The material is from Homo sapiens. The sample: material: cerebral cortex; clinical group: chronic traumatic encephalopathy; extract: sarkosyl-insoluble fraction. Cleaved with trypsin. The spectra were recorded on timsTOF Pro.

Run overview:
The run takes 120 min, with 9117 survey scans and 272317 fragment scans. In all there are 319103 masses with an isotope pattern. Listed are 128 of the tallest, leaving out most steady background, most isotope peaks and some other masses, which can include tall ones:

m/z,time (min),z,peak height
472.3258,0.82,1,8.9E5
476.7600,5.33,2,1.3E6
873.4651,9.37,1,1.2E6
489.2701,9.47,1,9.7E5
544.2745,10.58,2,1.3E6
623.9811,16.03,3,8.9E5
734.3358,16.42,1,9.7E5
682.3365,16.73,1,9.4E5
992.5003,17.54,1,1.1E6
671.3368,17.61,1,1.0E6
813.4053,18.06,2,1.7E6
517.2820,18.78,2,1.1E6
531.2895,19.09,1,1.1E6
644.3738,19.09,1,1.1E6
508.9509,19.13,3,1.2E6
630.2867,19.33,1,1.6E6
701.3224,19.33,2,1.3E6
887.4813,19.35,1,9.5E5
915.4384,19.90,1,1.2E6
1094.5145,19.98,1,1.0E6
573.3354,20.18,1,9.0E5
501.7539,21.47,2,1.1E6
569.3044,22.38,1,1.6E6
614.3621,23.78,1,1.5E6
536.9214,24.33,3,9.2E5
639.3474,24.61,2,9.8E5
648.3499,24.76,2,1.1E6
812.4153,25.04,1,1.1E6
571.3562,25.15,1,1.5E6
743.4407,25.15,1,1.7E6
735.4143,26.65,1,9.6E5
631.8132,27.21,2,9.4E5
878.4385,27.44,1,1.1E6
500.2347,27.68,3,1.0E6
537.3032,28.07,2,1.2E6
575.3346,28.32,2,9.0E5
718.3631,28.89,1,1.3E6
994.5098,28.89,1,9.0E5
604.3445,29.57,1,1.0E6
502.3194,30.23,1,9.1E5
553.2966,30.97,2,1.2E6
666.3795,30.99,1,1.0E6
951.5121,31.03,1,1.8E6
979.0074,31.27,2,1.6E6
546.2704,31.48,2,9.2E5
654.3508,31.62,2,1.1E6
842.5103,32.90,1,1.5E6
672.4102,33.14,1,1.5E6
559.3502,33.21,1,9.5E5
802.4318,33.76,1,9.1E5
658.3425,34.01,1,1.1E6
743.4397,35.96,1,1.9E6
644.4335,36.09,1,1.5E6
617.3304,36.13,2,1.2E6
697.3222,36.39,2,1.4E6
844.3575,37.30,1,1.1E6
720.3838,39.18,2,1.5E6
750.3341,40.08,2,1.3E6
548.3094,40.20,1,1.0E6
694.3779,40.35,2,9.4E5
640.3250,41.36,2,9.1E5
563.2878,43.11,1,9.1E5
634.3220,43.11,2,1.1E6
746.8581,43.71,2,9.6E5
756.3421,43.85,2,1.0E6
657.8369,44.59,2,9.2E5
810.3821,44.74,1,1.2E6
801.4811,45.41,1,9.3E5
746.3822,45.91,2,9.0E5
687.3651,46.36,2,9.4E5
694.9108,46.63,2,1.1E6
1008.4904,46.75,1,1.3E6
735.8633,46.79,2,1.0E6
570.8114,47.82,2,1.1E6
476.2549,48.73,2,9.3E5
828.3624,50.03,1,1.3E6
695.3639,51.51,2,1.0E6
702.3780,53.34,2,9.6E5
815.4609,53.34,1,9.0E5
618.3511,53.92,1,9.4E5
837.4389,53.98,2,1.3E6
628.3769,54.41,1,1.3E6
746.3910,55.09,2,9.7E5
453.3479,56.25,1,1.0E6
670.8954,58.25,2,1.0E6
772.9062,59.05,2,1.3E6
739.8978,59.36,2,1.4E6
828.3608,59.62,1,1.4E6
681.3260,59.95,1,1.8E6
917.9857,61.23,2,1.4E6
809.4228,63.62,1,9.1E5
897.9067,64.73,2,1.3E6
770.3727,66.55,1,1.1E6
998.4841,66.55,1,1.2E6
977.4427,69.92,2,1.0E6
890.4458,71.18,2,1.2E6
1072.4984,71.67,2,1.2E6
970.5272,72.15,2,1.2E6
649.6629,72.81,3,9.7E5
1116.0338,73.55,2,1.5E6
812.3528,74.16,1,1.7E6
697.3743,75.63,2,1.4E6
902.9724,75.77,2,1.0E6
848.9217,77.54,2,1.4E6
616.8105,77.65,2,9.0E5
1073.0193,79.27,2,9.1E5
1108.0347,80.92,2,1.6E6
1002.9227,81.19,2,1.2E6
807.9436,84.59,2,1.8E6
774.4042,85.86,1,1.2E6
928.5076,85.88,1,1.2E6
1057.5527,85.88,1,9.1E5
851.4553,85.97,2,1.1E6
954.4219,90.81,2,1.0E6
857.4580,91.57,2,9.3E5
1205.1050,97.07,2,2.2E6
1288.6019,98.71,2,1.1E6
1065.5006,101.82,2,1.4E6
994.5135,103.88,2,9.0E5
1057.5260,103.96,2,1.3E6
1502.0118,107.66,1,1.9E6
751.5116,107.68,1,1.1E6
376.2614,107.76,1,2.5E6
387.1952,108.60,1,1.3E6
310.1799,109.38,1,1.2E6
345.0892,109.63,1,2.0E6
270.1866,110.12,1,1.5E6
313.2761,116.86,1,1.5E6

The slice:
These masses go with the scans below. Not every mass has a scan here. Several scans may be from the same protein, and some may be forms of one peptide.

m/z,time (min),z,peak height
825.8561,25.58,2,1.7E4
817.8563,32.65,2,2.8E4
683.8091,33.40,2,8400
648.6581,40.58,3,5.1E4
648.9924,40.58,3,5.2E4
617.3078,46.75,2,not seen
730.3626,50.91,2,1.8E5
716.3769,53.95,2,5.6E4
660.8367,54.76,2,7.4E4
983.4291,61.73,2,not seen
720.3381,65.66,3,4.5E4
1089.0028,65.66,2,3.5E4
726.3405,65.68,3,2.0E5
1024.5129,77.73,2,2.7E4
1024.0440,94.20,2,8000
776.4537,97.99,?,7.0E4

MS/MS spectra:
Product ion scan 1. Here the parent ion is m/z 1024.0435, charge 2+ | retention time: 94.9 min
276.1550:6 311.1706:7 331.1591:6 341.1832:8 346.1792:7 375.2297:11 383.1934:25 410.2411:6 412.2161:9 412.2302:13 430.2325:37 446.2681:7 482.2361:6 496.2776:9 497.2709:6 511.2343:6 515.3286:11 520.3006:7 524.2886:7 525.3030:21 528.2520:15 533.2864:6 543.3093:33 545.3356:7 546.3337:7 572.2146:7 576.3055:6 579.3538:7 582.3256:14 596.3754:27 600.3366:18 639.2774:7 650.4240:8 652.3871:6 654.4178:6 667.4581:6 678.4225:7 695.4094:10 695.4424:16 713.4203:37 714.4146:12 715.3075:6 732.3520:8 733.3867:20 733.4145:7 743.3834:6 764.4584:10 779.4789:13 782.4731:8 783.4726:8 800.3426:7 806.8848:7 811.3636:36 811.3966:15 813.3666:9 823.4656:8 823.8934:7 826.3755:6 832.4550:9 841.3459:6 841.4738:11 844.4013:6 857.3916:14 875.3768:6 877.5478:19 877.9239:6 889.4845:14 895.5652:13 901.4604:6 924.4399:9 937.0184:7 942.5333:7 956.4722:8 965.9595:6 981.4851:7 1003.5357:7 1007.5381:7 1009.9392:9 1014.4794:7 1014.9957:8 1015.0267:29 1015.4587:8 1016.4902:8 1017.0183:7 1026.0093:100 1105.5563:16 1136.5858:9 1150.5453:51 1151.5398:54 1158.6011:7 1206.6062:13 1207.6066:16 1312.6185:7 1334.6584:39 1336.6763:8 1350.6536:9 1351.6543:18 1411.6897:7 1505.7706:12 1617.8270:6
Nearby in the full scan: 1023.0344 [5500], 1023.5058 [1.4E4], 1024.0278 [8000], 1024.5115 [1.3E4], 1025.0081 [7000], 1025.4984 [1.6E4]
Marked peaks:
y2 276.16
b4-H2O 341.18
y3 375.23
b5-H2O 412.22
b5 430.23
y4 446.27
b6-H2O 525.30
b6 543.31
b7-H2O 582.33
b7 600.34
b8-H2O 695.41
b8 713.42
y6 733.39
b9-H2O 823.47
y7 832.46
b9 841.47
y8 889.48
b10 942.53
precursor-H2O²⁺ 1015.03
y10 1105.56
b12 1158.60
y11 1206.61
y11 isotope 1207.61
y12 1334.66
y15 1617.83
Sequences that fit:
#1 LGSTAIGIQTSEGVC[Propionamide]LAVEK: near certain, 99%
From: Proteasome subunit alpha type-5 (PSMA5, P28066)

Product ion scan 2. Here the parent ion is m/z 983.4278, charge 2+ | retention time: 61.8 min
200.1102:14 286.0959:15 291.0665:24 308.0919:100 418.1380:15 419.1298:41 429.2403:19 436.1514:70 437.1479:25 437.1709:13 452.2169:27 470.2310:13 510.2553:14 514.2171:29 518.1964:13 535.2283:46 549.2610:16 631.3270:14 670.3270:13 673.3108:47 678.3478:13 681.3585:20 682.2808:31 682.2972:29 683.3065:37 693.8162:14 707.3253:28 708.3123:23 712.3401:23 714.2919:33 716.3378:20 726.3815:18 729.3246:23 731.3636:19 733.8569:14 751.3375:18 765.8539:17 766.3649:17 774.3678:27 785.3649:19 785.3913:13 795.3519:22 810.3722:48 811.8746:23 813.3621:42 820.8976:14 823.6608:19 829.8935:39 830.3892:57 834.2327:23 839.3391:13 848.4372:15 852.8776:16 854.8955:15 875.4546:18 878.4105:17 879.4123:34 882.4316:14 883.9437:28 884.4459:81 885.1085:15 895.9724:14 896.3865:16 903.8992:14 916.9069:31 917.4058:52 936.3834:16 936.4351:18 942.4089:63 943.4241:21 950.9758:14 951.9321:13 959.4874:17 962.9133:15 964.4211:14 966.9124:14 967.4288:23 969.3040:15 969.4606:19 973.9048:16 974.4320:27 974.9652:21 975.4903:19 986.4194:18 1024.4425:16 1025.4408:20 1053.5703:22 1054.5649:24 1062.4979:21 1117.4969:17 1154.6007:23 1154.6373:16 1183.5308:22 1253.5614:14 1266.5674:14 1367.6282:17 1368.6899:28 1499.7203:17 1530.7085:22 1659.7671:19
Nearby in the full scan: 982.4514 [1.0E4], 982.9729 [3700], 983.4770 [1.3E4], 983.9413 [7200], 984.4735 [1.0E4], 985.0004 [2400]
Marked peaks:
y2 308.09
y3-H2O 418.14
y3-NH3 419.13
y3 436.15
y4-NH3 518.20
y4 535.23
y5 682.28
b13-H2O²⁺ 707.33
b14²⁺ 765.85
b7-NH3 810.37
b15²⁺ 829.89
b15²⁺ isotope 830.39
b16²⁺ 916.91
b16²⁺ isotope 917.41
b8 942.41
precursor-H2O²⁺ 974.43
y9 1024.44
y9 isotope 1025.44
b10-CH4SO 1062.50
b11 1183.53
b12-H2O 1266.57
b14 1530.71
Sequences that fit:
#1 GPQLFHM[Oxidation]DPSGTFVQC[Propionamide]D: likely, 75%
From: Proteasome subunit alpha type-5 (PSMA5, P28066), if the peptide is right

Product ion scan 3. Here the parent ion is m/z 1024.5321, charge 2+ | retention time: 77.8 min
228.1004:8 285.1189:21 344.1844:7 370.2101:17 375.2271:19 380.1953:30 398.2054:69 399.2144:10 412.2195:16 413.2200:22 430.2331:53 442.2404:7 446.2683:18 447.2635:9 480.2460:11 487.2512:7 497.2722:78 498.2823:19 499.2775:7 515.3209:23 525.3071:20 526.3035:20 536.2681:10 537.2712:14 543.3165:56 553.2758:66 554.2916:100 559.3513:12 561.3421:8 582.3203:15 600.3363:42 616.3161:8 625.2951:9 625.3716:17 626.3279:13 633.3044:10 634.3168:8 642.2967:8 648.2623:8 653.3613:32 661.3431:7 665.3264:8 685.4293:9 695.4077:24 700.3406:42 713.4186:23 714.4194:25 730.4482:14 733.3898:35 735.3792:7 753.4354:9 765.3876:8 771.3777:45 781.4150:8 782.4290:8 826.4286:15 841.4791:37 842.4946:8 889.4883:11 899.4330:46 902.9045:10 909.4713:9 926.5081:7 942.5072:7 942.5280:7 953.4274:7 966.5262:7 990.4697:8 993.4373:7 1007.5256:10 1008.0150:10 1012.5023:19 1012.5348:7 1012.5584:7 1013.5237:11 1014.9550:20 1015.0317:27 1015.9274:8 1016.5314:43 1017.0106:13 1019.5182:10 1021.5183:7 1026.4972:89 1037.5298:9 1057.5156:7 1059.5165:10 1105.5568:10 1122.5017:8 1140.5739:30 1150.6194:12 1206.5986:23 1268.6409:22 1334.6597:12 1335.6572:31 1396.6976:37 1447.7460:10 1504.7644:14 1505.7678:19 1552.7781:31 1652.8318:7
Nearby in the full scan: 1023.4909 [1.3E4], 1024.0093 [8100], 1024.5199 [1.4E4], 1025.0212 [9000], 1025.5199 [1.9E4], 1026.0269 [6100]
Marked peaks:
y3 375.23
b5-H2O 412.22
b5 430.23
y4 446.27
a6 515.32
b6-H2O 525.31
b6 543.32
y10²⁺ 553.28
y5 559.35
b7-H2O 582.32
b7 600.34
a8 685.43
b8-H2O 695.41
b8 713.42
b8 isotope 714.42
y6 733.39
b9 841.48
y8 889.49
b10 942.53
b11-NH3 1012.53
precursor-H2O²⁺ 1015.03
y10 1105.56
b12-H2O 1140.57
y11 1206.60
y12 1334.66
y12 isotope 1335.66
y13 1447.75
y14 1504.76
y14 isotope 1505.77
Sequences that fit:
#1 LGSTAIGIQTSEGVC[Propionamide]LAVEK with an M+1 precursor: toss-up, 55%
#2 LGSTAIGIQ[Deamidated]TSEGVC[Propionamide]LAVEK: long shot, 35%
From: Proteasome subunit alpha type-5 (PSMA5, P28066)

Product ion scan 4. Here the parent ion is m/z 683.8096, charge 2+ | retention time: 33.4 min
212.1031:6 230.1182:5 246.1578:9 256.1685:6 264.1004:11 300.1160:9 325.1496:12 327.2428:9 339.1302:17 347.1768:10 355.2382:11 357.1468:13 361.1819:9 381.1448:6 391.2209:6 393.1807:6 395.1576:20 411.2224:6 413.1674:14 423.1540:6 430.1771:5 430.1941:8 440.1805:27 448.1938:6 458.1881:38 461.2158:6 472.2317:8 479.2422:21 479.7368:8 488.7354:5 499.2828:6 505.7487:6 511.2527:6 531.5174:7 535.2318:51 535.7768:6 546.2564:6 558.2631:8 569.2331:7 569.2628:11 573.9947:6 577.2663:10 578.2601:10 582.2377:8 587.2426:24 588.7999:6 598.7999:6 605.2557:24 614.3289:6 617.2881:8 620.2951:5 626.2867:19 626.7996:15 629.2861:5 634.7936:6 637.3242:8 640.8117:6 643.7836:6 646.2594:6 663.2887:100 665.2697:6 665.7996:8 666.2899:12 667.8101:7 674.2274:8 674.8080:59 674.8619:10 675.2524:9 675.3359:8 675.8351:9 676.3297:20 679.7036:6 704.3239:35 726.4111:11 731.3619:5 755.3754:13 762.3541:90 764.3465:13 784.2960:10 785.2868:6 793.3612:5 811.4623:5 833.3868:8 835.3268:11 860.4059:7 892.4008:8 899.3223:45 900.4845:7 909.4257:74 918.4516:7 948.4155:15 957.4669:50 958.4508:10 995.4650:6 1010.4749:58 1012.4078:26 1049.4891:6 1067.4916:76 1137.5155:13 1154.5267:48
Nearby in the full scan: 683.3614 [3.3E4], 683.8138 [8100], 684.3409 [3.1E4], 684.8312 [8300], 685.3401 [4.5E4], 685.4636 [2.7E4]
Marked peaks:
y2 246.16
b3 300.12
b4-H2O 339.13
b4 357.15
y3 361.18
a5 430.19
b5-H2O 440.18
b5 458.19
y8²⁺ 505.75
y4 535.23
y10-NH3²⁺ 569.26
a6 577.27
b6-H2O 587.24
b6 605.26
y11-H2O²⁺ 617.29
y11²⁺ 626.29
y5-NH3 646.26
y5 663.29
precursor-H2O²⁺ 674.81
a7 676.33
b7 704.32
y6 762.35
y7-NH3 892.40
y7 909.43
y8 1010.47
y9-H2O 1049.49
y9 1067.49
y10-NH3 1137.52
y10 1154.53
Sequences that fit:
#1 DPSGTFVQC[Propionamide]DAR: near certain, 99%
From: Proteasome subunit alpha type-5 (PSMA5, P28066)

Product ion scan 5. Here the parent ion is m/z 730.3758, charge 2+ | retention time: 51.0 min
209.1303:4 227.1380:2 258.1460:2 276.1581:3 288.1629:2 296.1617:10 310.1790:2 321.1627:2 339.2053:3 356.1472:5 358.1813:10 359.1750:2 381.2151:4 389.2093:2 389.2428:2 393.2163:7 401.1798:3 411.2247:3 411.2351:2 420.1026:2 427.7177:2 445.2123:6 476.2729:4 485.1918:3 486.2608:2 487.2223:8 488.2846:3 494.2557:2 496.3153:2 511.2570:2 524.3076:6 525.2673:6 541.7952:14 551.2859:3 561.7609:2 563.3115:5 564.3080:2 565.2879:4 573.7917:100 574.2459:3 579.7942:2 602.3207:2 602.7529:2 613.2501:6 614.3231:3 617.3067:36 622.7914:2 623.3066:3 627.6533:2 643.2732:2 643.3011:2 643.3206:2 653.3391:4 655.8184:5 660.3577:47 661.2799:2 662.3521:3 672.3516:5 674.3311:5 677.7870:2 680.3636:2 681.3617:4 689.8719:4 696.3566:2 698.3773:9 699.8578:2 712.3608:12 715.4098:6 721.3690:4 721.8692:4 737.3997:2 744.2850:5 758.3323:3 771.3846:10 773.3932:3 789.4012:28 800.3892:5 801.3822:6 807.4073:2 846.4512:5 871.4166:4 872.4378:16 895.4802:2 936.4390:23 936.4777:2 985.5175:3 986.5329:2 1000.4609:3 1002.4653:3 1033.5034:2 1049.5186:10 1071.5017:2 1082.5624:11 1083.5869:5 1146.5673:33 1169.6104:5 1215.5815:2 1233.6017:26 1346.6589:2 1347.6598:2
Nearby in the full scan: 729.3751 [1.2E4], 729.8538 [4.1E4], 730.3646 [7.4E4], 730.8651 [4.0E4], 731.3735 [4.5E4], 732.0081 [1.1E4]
Marked peaks: nothing assigned
Sequences that fit: none found

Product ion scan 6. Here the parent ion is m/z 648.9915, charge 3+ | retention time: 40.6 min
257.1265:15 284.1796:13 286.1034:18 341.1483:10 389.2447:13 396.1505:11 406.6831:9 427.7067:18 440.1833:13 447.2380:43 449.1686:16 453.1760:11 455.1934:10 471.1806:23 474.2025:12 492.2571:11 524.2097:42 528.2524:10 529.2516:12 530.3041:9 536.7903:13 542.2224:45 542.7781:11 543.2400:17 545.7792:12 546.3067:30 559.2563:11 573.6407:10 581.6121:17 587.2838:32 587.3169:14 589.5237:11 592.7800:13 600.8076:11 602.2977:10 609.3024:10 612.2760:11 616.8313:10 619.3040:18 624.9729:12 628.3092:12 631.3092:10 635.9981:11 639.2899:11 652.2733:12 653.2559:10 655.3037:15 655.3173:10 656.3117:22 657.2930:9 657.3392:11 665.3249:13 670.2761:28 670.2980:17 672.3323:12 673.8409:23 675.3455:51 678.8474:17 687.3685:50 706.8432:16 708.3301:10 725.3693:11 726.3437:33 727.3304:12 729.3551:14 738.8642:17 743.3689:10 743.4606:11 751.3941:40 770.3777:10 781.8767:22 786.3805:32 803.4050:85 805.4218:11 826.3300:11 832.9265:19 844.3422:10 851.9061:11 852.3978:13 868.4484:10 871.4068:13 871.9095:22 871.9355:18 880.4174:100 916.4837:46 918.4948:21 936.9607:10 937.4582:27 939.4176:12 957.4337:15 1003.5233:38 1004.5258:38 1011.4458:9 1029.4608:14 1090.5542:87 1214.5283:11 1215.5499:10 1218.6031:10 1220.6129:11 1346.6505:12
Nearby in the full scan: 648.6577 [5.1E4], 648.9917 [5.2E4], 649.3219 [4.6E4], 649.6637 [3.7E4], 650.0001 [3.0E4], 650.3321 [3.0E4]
Marked peaks: nothing assigned
Sequences that fit: unidentified

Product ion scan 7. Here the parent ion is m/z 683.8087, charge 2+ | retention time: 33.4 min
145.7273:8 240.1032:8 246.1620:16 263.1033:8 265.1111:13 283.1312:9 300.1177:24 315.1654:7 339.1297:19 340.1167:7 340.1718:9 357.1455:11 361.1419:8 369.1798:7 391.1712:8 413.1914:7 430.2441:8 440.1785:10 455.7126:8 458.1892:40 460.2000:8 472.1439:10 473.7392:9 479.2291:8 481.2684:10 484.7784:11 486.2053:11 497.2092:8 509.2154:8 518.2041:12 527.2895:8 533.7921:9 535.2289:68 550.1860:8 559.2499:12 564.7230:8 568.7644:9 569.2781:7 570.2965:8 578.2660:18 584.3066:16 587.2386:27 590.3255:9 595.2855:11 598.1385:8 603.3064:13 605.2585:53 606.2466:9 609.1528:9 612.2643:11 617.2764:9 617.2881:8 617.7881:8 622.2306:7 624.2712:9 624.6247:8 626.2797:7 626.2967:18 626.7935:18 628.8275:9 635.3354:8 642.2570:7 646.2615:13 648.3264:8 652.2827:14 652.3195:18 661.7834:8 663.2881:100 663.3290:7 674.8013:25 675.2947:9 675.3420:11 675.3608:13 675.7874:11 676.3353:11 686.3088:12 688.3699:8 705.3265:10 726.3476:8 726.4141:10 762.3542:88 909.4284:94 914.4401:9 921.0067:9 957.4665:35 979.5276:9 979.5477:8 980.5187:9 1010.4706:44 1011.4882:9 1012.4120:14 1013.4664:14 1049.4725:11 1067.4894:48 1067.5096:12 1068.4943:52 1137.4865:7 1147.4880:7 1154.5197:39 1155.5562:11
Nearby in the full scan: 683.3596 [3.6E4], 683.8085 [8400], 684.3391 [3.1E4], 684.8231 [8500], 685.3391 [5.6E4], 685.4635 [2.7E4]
The same precursor as scan 4 and at about the same time. The peaks in common include that scan's y4, y5, y6, y7, y8, y9, y10 and y11²⁺.
Marked peaks:
b3 300.12
b4-H2O 339.13
b4 357.15
b5-H2O 440.18
b5 458.19
y4-NH3 518.20
y4 535.23
y10-H2O²⁺ 568.76
b6-H2O 587.24
b6 605.26
y11-H2O²⁺ 617.29
y11-NH3²⁺ 617.79
y11²⁺ 626.30
y11²⁺ isotope 626.79
y5-NH3 646.26
y5 663.29
precursor-H2O²⁺ 674.80
precursor-NH3²⁺ 675.29
b7-H2O 686.31
y6 762.35
y7 909.43
y8 1010.47
y9-H2O 1049.47
y9 1067.49
y9 isotope 1068.49
y10-NH3 1137.49
y10 1154.52
Sequences that fit:
#1 DPSGTFVQC[Propionamide]DAR: near certain, 99%
From: Proteasome subunit alpha type-5 (PSMA5, P28066)

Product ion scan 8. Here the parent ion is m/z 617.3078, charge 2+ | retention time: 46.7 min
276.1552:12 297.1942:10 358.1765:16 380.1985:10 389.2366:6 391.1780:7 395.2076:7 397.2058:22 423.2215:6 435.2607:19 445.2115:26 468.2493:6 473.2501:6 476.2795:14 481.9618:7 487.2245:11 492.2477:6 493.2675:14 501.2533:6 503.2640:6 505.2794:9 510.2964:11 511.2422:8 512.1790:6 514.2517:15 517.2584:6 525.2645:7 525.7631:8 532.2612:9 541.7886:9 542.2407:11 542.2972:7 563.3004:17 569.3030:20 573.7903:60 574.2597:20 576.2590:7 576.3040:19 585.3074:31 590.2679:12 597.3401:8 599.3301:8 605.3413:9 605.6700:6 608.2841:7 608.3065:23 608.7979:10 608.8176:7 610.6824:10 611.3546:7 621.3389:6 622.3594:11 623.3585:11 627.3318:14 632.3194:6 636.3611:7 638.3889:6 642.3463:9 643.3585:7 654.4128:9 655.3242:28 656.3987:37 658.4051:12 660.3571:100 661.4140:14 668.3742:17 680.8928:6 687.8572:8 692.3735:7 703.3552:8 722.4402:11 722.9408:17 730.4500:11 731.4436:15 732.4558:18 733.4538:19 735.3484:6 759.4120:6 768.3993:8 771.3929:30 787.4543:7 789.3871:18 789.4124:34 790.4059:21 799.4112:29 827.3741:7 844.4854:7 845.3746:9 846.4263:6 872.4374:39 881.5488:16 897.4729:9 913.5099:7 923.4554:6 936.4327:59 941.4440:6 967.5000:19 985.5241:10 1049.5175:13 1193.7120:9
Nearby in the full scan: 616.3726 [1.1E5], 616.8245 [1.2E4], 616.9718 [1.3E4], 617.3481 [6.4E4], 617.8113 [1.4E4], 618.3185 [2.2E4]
Marked peaks:
y2 276.16
y3 389.24
y7²⁺ 395.21
b4 445.21
y4 476.28
int. PLM[Oxidation]E 487.22
y9-CH4SO²⁺ 493.27
int. PSSIE 514.25
y9²⁺ 525.26
y9²⁺ isotope 525.76
y10-CH4SO²⁺ 541.79
y5 563.30
y10²⁺ 573.79
b5 574.26
precursor-CH4SO²⁺ 585.31
precursor-H2O²⁺ 608.31
precursor-NH3²⁺ 608.80
y6-H2O 642.35
y6 660.36
y7-H2O 771.39
y7 789.39
b8-H2O 827.37
b8 845.37
y8-CH4SO 872.44
y8 936.43
y9-CH4SO 985.52
y9 1049.52
Sequences that fit:
#1 SPLM[Oxidation]EPSSIEK: near certain, 99%
From: Proteasome subunit alpha type-5 (PSMA5, P28066)

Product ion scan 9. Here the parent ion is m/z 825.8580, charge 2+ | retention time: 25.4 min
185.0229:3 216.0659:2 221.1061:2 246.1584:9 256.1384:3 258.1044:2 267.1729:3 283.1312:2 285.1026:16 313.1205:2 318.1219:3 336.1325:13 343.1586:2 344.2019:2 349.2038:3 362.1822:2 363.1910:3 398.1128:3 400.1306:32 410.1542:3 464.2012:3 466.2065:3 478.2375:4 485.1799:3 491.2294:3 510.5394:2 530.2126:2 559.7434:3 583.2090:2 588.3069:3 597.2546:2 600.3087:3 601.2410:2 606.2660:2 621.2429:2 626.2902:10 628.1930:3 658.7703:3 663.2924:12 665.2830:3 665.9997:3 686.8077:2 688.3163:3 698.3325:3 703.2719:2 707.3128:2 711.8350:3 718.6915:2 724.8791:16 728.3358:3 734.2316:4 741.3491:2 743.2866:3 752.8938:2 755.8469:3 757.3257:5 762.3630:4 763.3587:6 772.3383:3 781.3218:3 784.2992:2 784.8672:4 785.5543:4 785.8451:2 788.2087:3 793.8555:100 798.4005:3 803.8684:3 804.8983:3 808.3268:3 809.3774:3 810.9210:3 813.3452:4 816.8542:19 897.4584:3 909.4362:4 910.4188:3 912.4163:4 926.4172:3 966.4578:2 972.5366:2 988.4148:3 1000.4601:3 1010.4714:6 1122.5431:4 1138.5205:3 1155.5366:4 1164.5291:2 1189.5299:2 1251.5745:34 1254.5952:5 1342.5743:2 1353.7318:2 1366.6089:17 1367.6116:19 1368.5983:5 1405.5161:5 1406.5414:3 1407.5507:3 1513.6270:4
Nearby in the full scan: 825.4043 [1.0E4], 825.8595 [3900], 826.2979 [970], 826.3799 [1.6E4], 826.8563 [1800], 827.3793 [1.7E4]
Relative to scan 4, the neutral mass is about 284.10 Da heavier. The peaks in common include scan 4's y2, y5, y6, y7, y8 and y11²⁺. Moved by the same mass: that scan's b7 to 988.41 (b9 here).
Marked peaks:
y2 246.16
b2 285.10
b3-CH4SO 336.13
b3 400.13
y11²⁺ 626.29
y5 663.29
b12²⁺ 703.27
y13²⁺ 757.33
y6 762.36
precursor-CH4SO²⁺ 793.86
precursor-H2O²⁺ 816.85
y7 909.44
b9 988.41
y8 1010.47
y11 1251.57
y12 1366.61
y12 isotope 1367.61
y13 1513.63
Sequences that fit:
#1 HM[Oxidation]DPSGTFVQC[Propionamide]DAR: near certain, 99%
From: Proteasome subunit alpha type-5 (PSMA5, P28066)

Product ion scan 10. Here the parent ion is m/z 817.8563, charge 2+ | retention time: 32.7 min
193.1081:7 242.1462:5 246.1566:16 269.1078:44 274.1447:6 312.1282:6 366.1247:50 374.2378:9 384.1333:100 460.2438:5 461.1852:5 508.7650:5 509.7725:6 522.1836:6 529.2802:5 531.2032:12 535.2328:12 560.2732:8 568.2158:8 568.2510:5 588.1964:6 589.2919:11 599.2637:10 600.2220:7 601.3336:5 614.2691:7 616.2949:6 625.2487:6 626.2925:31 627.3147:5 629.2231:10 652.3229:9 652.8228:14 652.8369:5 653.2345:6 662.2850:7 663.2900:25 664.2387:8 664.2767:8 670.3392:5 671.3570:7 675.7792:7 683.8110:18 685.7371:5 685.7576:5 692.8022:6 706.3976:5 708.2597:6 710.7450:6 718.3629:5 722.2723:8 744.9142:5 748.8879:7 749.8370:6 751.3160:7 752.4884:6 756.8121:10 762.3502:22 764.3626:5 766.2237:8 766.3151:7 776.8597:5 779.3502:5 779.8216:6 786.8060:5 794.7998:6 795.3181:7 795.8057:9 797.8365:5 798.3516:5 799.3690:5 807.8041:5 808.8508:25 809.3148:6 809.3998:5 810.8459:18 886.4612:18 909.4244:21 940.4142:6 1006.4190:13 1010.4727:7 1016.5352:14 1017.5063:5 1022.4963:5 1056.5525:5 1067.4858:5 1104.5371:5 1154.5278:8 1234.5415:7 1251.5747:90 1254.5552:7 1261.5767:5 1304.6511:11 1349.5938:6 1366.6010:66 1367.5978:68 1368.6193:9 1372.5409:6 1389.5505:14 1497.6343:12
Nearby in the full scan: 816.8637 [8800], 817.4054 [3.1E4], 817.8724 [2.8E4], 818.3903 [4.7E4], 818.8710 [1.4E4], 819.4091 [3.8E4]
Compared with scan 9, this peptide measures about 16.00 Da lighter. Recurring here: scan 9's y2, y5, y6, y7, y8, y11, y11²⁺ and y12. Shifted by that mass: scan 9's b3 to 384.13, y13 to 1497.63.
Marked peaks:
y2 246.16
b2 269.11
b3-H2O 366.12
b3 384.13
y4 535.23
b5 568.22
b6 625.25
y11²⁺ 626.29
y5 663.29
y12²⁺ 683.81
y6 762.35
precursor-H2O²⁺ 808.85
y7 909.42
y8 1010.47
y9 1067.49
y10 1154.53
y11-NH3 1234.54
y11 1251.57
y12-NH3 1349.59
y12 1366.60
y12 isotope 1367.60
b12-NH3 1372.54
b12 1389.55
y13 1497.63
Sequences that fit:
#1 HMDPSGTFVQC[Propionamide]DAR: near certain, 99%
From: Proteasome subunit alpha type-5 (PSMA5, P28066)

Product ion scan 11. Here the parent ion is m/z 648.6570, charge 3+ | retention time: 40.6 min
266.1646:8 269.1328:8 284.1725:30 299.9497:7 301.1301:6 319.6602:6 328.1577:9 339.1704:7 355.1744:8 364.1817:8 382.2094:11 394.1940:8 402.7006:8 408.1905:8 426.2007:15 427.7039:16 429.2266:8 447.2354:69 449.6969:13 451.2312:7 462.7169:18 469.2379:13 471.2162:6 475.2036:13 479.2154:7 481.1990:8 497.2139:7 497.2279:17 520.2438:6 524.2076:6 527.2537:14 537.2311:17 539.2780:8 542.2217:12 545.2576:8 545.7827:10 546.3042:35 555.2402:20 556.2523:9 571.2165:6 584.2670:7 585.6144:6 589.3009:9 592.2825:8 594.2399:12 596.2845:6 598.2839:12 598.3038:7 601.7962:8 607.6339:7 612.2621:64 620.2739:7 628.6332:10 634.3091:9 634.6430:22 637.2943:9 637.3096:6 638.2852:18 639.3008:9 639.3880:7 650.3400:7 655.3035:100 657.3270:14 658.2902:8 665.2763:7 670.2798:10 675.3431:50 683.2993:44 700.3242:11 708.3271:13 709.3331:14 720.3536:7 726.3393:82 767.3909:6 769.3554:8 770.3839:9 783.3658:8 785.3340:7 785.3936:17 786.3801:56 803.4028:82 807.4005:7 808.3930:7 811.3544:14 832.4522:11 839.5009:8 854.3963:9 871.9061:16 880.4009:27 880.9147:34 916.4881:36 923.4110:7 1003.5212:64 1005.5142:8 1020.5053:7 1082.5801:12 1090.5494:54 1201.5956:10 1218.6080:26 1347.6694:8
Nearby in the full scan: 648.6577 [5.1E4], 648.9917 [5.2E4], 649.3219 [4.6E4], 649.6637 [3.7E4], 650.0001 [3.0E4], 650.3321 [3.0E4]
Marked peaks:
y2 284.17
int. YH 301.13
b5-H2O 382.21
y3-H2O 429.23
y3 447.24
b6-H2O 451.23
b6 469.24
y9²⁺ 545.78
y4 546.30
b7 598.28
b8-H2O 637.29
b8 655.30
y5-H2O 657.33
y5 675.34
b9-H2O 708.33
b9 726.34
y6-H2O 785.39
y6-NH3 786.38
y6 803.40
y15²⁺ 808.39
b10 854.40
y17-NH3²⁺ 871.91
y17²⁺ 880.40
y7 916.49
b11-H2O 923.41
y8 1003.52
y9 1090.55
y10-NH3 1201.60
y10 1218.61
Sequences that fit:
#1 AIGSAS[Dehydrated]EGAQSSLQEVYHK: likely, 65%
#2 AIGSASE[Dehydrated]GAQSSLQEVYHK: long shot, 15%
#3 AIGS[Dehydrated]ASEGAQSSLQEVYHK: long shot, 10%
From: Proteasome subunit alpha type-5 (PSMA5, P28066)

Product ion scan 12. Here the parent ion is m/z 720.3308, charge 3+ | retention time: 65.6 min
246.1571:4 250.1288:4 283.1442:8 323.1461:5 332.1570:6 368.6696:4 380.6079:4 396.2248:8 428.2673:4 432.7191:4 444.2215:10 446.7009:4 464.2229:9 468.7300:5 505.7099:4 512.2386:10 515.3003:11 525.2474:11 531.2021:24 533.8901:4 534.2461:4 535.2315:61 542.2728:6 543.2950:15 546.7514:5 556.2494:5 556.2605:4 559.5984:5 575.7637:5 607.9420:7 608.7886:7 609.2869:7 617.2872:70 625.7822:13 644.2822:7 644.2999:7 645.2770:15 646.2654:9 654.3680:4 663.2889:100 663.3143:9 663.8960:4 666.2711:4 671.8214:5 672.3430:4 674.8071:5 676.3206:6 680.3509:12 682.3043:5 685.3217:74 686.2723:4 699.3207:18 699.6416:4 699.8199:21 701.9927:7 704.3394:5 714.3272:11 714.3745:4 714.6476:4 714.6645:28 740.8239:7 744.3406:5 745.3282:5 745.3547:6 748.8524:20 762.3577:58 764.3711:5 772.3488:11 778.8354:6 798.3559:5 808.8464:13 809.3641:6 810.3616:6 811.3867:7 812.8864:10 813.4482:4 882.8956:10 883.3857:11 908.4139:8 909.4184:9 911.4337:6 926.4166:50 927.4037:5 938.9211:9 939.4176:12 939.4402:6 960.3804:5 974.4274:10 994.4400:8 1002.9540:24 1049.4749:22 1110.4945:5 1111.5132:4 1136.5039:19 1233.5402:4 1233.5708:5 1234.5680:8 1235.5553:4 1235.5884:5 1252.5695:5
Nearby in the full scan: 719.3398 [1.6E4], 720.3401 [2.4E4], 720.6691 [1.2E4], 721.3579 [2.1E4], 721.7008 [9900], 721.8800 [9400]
Compared with scan 10, this peptide measures about 524.27 Da heavier. Shared peaks include that scan's y2, y4, y5, y6 and y7.
Marked peaks:
y2 246.16
b3 283.14
y5-H2O²⁺ 323.15
b4 396.22
y7-NH3²⁺ 446.70
b9²⁺ 512.24
a5 515.30
y9²⁺ 525.25
int. FHMD 531.20
y4 535.23
b5 543.30
b10-H2O²⁺ 546.75
b11-NH3²⁺ 575.76
y11²⁺ 617.29
b12²⁺ 625.78
y5-H2O 645.28
y5-NH3 646.27
y5 663.29
b6-NH3 663.31
y12²⁺ 674.81
b6 680.35
b13²⁺ 699.32
b13²⁺ isotope 699.82
precursor-H2O³⁺ 714.33
precursor-NH3³⁺ 714.65
precursor-H2O³⁺ isotope 714.66
y6-H2O 744.34
y6-NH3 745.33
b14²⁺ 748.85
y6 762.36
y14²⁺ 808.85
b7 811.39
b15²⁺ 812.89
b8-H2O 908.41
y7 909.42
b8 926.42
y16²⁺ 938.92
y16²⁺ isotope 939.42
y17-NH3²⁺ 994.44
y17²⁺ 1002.95
y9 1049.47
b10 1110.49
y10 1136.50
b12-NH3 1233.54
y11 1233.57
y11 isotope 1234.57
Sequences that fit:
#1 GPQLFHMDPSGT[Dehydrated]FVQC[Propionamide]DAR: likely, 75%
#2 GPQLFHMDPS[Dehydrated]GTFVQC[Propionamide]DAR: long shot, 15%
From: Proteasome subunit alpha type-5 (PSMA5, P28066)

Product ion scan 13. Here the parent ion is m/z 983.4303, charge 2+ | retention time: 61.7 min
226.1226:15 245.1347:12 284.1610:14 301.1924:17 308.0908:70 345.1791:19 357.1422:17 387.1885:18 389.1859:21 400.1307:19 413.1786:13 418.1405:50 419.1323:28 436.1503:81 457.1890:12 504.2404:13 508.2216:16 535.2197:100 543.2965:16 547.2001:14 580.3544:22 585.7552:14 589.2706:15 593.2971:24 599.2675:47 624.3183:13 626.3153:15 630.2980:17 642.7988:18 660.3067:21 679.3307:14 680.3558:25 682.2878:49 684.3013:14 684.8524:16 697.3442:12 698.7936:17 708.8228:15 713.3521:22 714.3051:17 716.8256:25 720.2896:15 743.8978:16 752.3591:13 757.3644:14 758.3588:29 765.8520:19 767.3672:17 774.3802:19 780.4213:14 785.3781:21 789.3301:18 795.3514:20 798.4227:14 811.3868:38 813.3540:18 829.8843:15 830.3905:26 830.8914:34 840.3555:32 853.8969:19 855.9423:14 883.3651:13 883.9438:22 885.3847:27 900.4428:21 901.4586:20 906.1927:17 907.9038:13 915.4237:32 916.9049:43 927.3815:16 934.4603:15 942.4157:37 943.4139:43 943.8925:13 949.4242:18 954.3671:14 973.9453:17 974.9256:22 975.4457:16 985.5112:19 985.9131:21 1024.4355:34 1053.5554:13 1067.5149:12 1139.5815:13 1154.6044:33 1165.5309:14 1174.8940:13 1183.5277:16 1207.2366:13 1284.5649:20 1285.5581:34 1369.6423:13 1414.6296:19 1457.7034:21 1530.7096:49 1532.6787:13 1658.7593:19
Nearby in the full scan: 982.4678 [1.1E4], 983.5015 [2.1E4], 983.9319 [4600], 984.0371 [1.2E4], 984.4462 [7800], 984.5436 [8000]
Marked peaks:
y2 308.09
int. DPSG 357.14
int. HM[Oxidation]D 400.13
y3-H2O 418.14
y3 436.15
y4 535.22
b5 543.30
int. FHM[Oxidation]D 547.20
b12²⁺ 642.80
b6 680.36
y5 682.29
b14²⁺ 765.85
b15²⁺ 829.88
b15²⁺ isotope 830.39
b15²⁺ 2nd isotope 830.89
y7 840.36
b16-H2O²⁺ 907.90
b16²⁺ 916.90
y8 927.38
b8 942.42
b8 isotope 943.41
precursor-NH3²⁺ 974.93
y9 1024.44
b11-H2O 1165.53
b11 1183.53
b12 1284.56
b13-NH3 1414.63
b14 1530.71
b15 1658.76
Sequences that fit:
#1 GPQLFHM[Oxidation]DPSGTFVQC[Propionamide]D: near certain, 98%
From: Proteasome subunit alpha type-5 (PSMA5, P28066)

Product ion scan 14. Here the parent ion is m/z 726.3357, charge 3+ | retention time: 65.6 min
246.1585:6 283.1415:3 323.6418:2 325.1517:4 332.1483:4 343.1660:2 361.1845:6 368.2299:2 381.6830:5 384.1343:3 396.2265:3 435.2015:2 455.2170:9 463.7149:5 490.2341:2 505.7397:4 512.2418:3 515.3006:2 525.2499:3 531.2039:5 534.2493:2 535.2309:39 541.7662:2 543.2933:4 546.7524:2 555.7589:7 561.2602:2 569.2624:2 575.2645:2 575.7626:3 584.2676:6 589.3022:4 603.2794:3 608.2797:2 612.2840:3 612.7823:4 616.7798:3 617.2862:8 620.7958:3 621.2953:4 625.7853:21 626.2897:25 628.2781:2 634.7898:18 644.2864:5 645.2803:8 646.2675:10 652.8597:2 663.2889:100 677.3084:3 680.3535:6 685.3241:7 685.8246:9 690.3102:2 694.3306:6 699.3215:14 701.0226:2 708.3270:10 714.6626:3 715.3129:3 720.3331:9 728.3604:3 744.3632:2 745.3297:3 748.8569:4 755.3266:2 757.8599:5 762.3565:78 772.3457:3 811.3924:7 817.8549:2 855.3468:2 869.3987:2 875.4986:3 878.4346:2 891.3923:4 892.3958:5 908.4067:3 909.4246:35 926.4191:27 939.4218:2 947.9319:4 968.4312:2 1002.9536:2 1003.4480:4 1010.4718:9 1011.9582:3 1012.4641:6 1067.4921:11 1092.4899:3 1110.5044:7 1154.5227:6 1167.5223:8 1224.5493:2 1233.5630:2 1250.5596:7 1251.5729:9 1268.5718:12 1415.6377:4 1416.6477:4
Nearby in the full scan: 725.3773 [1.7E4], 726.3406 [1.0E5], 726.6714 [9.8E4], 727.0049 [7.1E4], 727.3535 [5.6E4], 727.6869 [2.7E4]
Compared with scan 10, this peptide measures about 542.29 Da heavier. The peaks in common include scan 10's y5, y6, y7, y8, y9, y10, y11 and y11²⁺. Moved by the same mass: that scan's b2 to 811.39 (b7 here), b3 to 926.42 (b8 here), b5 to 1110.50 (b10 here), b6 to 1167.52 (b11 here).
Marked peaks:
y2 246.16
b3 283.14
y5²⁺ 332.15
y3 361.18
a4 368.23
y6²⁺ 381.68
int. HMD 384.13
b4 396.23
y7²⁺ 455.22
b8²⁺ 463.71
y8²⁺ 505.74
b9²⁺ 512.24
a5 515.30
y9-H2O²⁺ 525.25
int. FHMD 531.20
y9²⁺ 534.25
y4 535.23
b5 543.29
b10-H2O²⁺ 546.75
b10²⁺ 555.76
y10-NH3²⁺ 569.26
b11-H2O²⁺ 575.26
b11-NH3²⁺ 575.76
b11²⁺ 584.27
int. PSGTFV 589.30
y11-H2O²⁺ 617.29
b12-H2O²⁺ 625.79
y11²⁺ 626.29
b12²⁺ 634.79
y5-H2O 645.28
y5-NH3 646.27
y5 663.29
b6 680.35
b13-H2O²⁺ 699.32
b13²⁺ 708.33
precursor-H2O³⁺ 720.33
y6-NH3 745.33
b14-H2O²⁺ 748.86
b14²⁺ 757.86
y6 762.36
b7 811.39
y14²⁺ 817.85
y15²⁺ 891.39
y7-NH3 892.40
b8-H2O 908.41
y7 909.42
b8 926.42
y16-NH3²⁺ 939.42
y16²⁺ 947.93
y17-H2O²⁺ 1002.95
y17-NH3²⁺ 1003.45
y8 1010.47
y17²⁺ 1011.96
y17²⁺ isotope 1012.46
y9 1067.49
b10-H2O 1092.49
b10 1110.50
y10 1154.52
b11 1167.52
y11-H2O 1233.56
b12-H2O 1250.56
y11 1251.57
b12 1268.57
b13 1415.64
b13 isotope 1416.65
Sequences that fit:
#1 GPQLFHMDPSGTFVQC[Propionamide]DAR: near certain, 99%
From: Proteasome subunit alpha type-5 (PSMA5, P28066)

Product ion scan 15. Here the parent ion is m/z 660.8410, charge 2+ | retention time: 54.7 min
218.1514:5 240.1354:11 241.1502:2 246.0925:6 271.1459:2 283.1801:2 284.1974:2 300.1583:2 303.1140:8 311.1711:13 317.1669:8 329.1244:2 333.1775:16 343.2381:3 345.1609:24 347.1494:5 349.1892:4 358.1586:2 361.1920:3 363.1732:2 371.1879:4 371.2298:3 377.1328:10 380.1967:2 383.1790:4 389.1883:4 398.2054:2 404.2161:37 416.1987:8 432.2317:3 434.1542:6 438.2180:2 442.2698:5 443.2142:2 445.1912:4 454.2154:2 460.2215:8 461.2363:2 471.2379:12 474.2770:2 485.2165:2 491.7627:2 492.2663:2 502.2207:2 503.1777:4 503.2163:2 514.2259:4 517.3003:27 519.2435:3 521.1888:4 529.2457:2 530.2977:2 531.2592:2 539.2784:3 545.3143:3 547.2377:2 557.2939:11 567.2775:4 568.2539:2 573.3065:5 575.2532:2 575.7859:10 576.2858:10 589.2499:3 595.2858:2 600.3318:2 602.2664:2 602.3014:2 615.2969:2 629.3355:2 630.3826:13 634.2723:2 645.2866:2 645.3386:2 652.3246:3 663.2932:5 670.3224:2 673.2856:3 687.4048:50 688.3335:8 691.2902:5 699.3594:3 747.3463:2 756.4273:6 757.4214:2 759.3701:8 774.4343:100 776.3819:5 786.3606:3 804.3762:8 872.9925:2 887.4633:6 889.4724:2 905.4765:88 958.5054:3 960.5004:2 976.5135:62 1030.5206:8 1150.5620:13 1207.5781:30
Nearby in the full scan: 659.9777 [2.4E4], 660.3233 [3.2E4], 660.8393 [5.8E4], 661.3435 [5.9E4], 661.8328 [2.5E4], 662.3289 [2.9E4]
Marked peaks:
y2 218.15
int. C[Propionamide]A 246.09
int. GLI 284.20
int. IAD 300.16
int. GC[Propionamide]A 303.11
a3 317.17
y3 333.18
b3 345.16
int. SGLI 371.23
int. C[Propionamide]AM 377.13
int. MSGL 389.19
y4 404.22
b4 416.20
int. GC[Propionamide]AM 434.15
y5 517.30
a5 519.24
b5 547.24
y11-NH3²⁺ 567.28
y11²⁺ 575.79
y11²⁺ isotope 576.29
y12-H2O²⁺ 595.29
y6 630.38
b6 634.27
precursor-NH3²⁺ 652.32
a7 663.29
b7-H2O 673.29
y7 687.40
b7 691.29
y8-H2O 756.43
y8-NH3 757.42
y8 774.43
a8 776.38
b8-H2O 786.36
b8 804.38
y9-H2O 887.46
y9 905.48
y10-H2O 958.51
y10 976.51
y11 1150.56
y12 1207.58
Sequences that fit:
#1 IGC[Propionamide]AMSGLIADAK: near certain, 99%
From: Proteasome subunit alpha type-5 (PSMA5, P28066)

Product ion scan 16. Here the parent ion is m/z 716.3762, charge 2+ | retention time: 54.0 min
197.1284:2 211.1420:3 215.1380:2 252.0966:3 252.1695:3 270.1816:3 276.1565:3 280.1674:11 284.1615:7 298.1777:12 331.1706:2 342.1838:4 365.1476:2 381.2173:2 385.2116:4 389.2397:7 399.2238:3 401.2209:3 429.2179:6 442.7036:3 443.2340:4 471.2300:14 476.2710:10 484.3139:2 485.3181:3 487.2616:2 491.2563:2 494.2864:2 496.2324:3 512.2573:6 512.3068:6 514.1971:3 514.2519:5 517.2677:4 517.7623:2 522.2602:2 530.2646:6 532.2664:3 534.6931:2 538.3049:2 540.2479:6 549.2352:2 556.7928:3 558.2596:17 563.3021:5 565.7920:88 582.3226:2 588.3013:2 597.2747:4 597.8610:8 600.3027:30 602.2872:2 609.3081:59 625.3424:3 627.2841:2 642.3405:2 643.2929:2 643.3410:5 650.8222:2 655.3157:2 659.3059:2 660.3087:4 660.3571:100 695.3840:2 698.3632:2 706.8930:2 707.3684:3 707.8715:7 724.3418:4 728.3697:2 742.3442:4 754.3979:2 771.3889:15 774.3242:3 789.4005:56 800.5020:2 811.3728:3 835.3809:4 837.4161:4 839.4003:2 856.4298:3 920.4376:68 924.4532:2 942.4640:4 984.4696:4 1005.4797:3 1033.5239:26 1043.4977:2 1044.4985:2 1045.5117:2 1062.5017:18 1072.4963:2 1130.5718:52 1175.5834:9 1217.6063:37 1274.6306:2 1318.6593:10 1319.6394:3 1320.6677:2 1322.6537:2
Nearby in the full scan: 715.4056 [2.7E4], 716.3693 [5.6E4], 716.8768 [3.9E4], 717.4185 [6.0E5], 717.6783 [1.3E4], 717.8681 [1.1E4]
Relative to scan 8, this peptide measures about 198.14 Da heavier. Recurring here: scan 8's y2, y3, y4, y5, y6 and y7. Moved by the same mass: scan 8's b4 to 643.34 (b6 here), b8 to 1043.50 (b10 here).
Marked peaks:
b2-H2O 197.13
int. PL 211.14
b2 215.14
y2 276.16
int. SPL-H2O 280.17
b3-H2O 284.16
int. SPL 298.18
int. PLM 342.18
b4-H2O 381.22
y3 389.24
b4 399.22
int. SPLM 429.22
int. PLME 471.23
y4 476.27
a5 484.31
b5 512.31
int. PSSIE 514.25
y9²⁺ 517.27
y10-H2O²⁺ 556.79
y5 563.30
y10²⁺ 565.79
y11-H2O²⁺ 600.30
y11²⁺ 609.31
b6-H2O 625.34
y6-H2O 642.34
b6 643.34
y12-H2O²⁺ 650.82
int. PLMEPS 655.32
y6 660.36
precursor-H2O²⁺ 707.37
y7-H2O 771.39
y7 789.40
y8 920.44
y9 1033.52
b10 1043.50
b10 isotope 1044.50
y10 1130.57
y11 1217.61
y12 1318.66
Sequences that fit:
#1 ITSPLMEPSSIEK: near certain, 99%
From: Proteasome subunit alpha type-5 (PSMA5, P28066)

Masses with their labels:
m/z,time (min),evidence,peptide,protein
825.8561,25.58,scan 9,HM[Oxidation]DPSGTFVQC[Propionamide]DAR,PSMA5
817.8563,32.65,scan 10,HMDPSGTFVQC[Propionamide]DAR,PSMA5
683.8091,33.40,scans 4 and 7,DPSGTFVQC[Propionamide]DAR,PSMA5
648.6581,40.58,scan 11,AIGSAS[Dehydrated]EGAQSSLQEVYHK (site uncertain),PSMA5
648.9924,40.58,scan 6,unknown,-
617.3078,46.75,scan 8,SPLM[Oxidation]EPSSIEK,PSMA5
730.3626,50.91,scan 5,unknown,-
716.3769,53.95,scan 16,ITSPLMEPSSIEK,PSMA5
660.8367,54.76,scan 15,IGC[Propionamide]AMSGLIADAK,PSMA5
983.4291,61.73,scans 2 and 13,GPQLFHM[Oxidation]DPSGTFVQC[Propionamide]D,PSMA5
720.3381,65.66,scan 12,GPQLFHMDPSGT[Dehydrated]FVQC[Propionamide]DAR (site uncertain),PSMA5
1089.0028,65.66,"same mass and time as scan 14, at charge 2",GPQLFHMDPSGTFVQC[Propionamide]DAR,PSMA5
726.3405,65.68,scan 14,GPQLFHMDPSGTFVQC[Propionamide]DAR,PSMA5
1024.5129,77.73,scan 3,LGSTAIGIQTSEGVC[Propionamide]LAVEK with an M+1 precursor (uncertain),PSMA5
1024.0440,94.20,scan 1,LGSTAIGIQTSEGVC[Propionamide]LAVEK,PSMA5
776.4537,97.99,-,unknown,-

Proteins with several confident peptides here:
- Scans 1, 3, 4, 7, 8, 9, 10, 11, 12, 13, 14, 15 and 16: 9 peptides of Proteasome subunit alpha type-5 (PSMA5, P28066). These scans cover residues 33-52, 54-66, 74-86 and 150-187 of its 241 residues. Scan 2 may belong here too.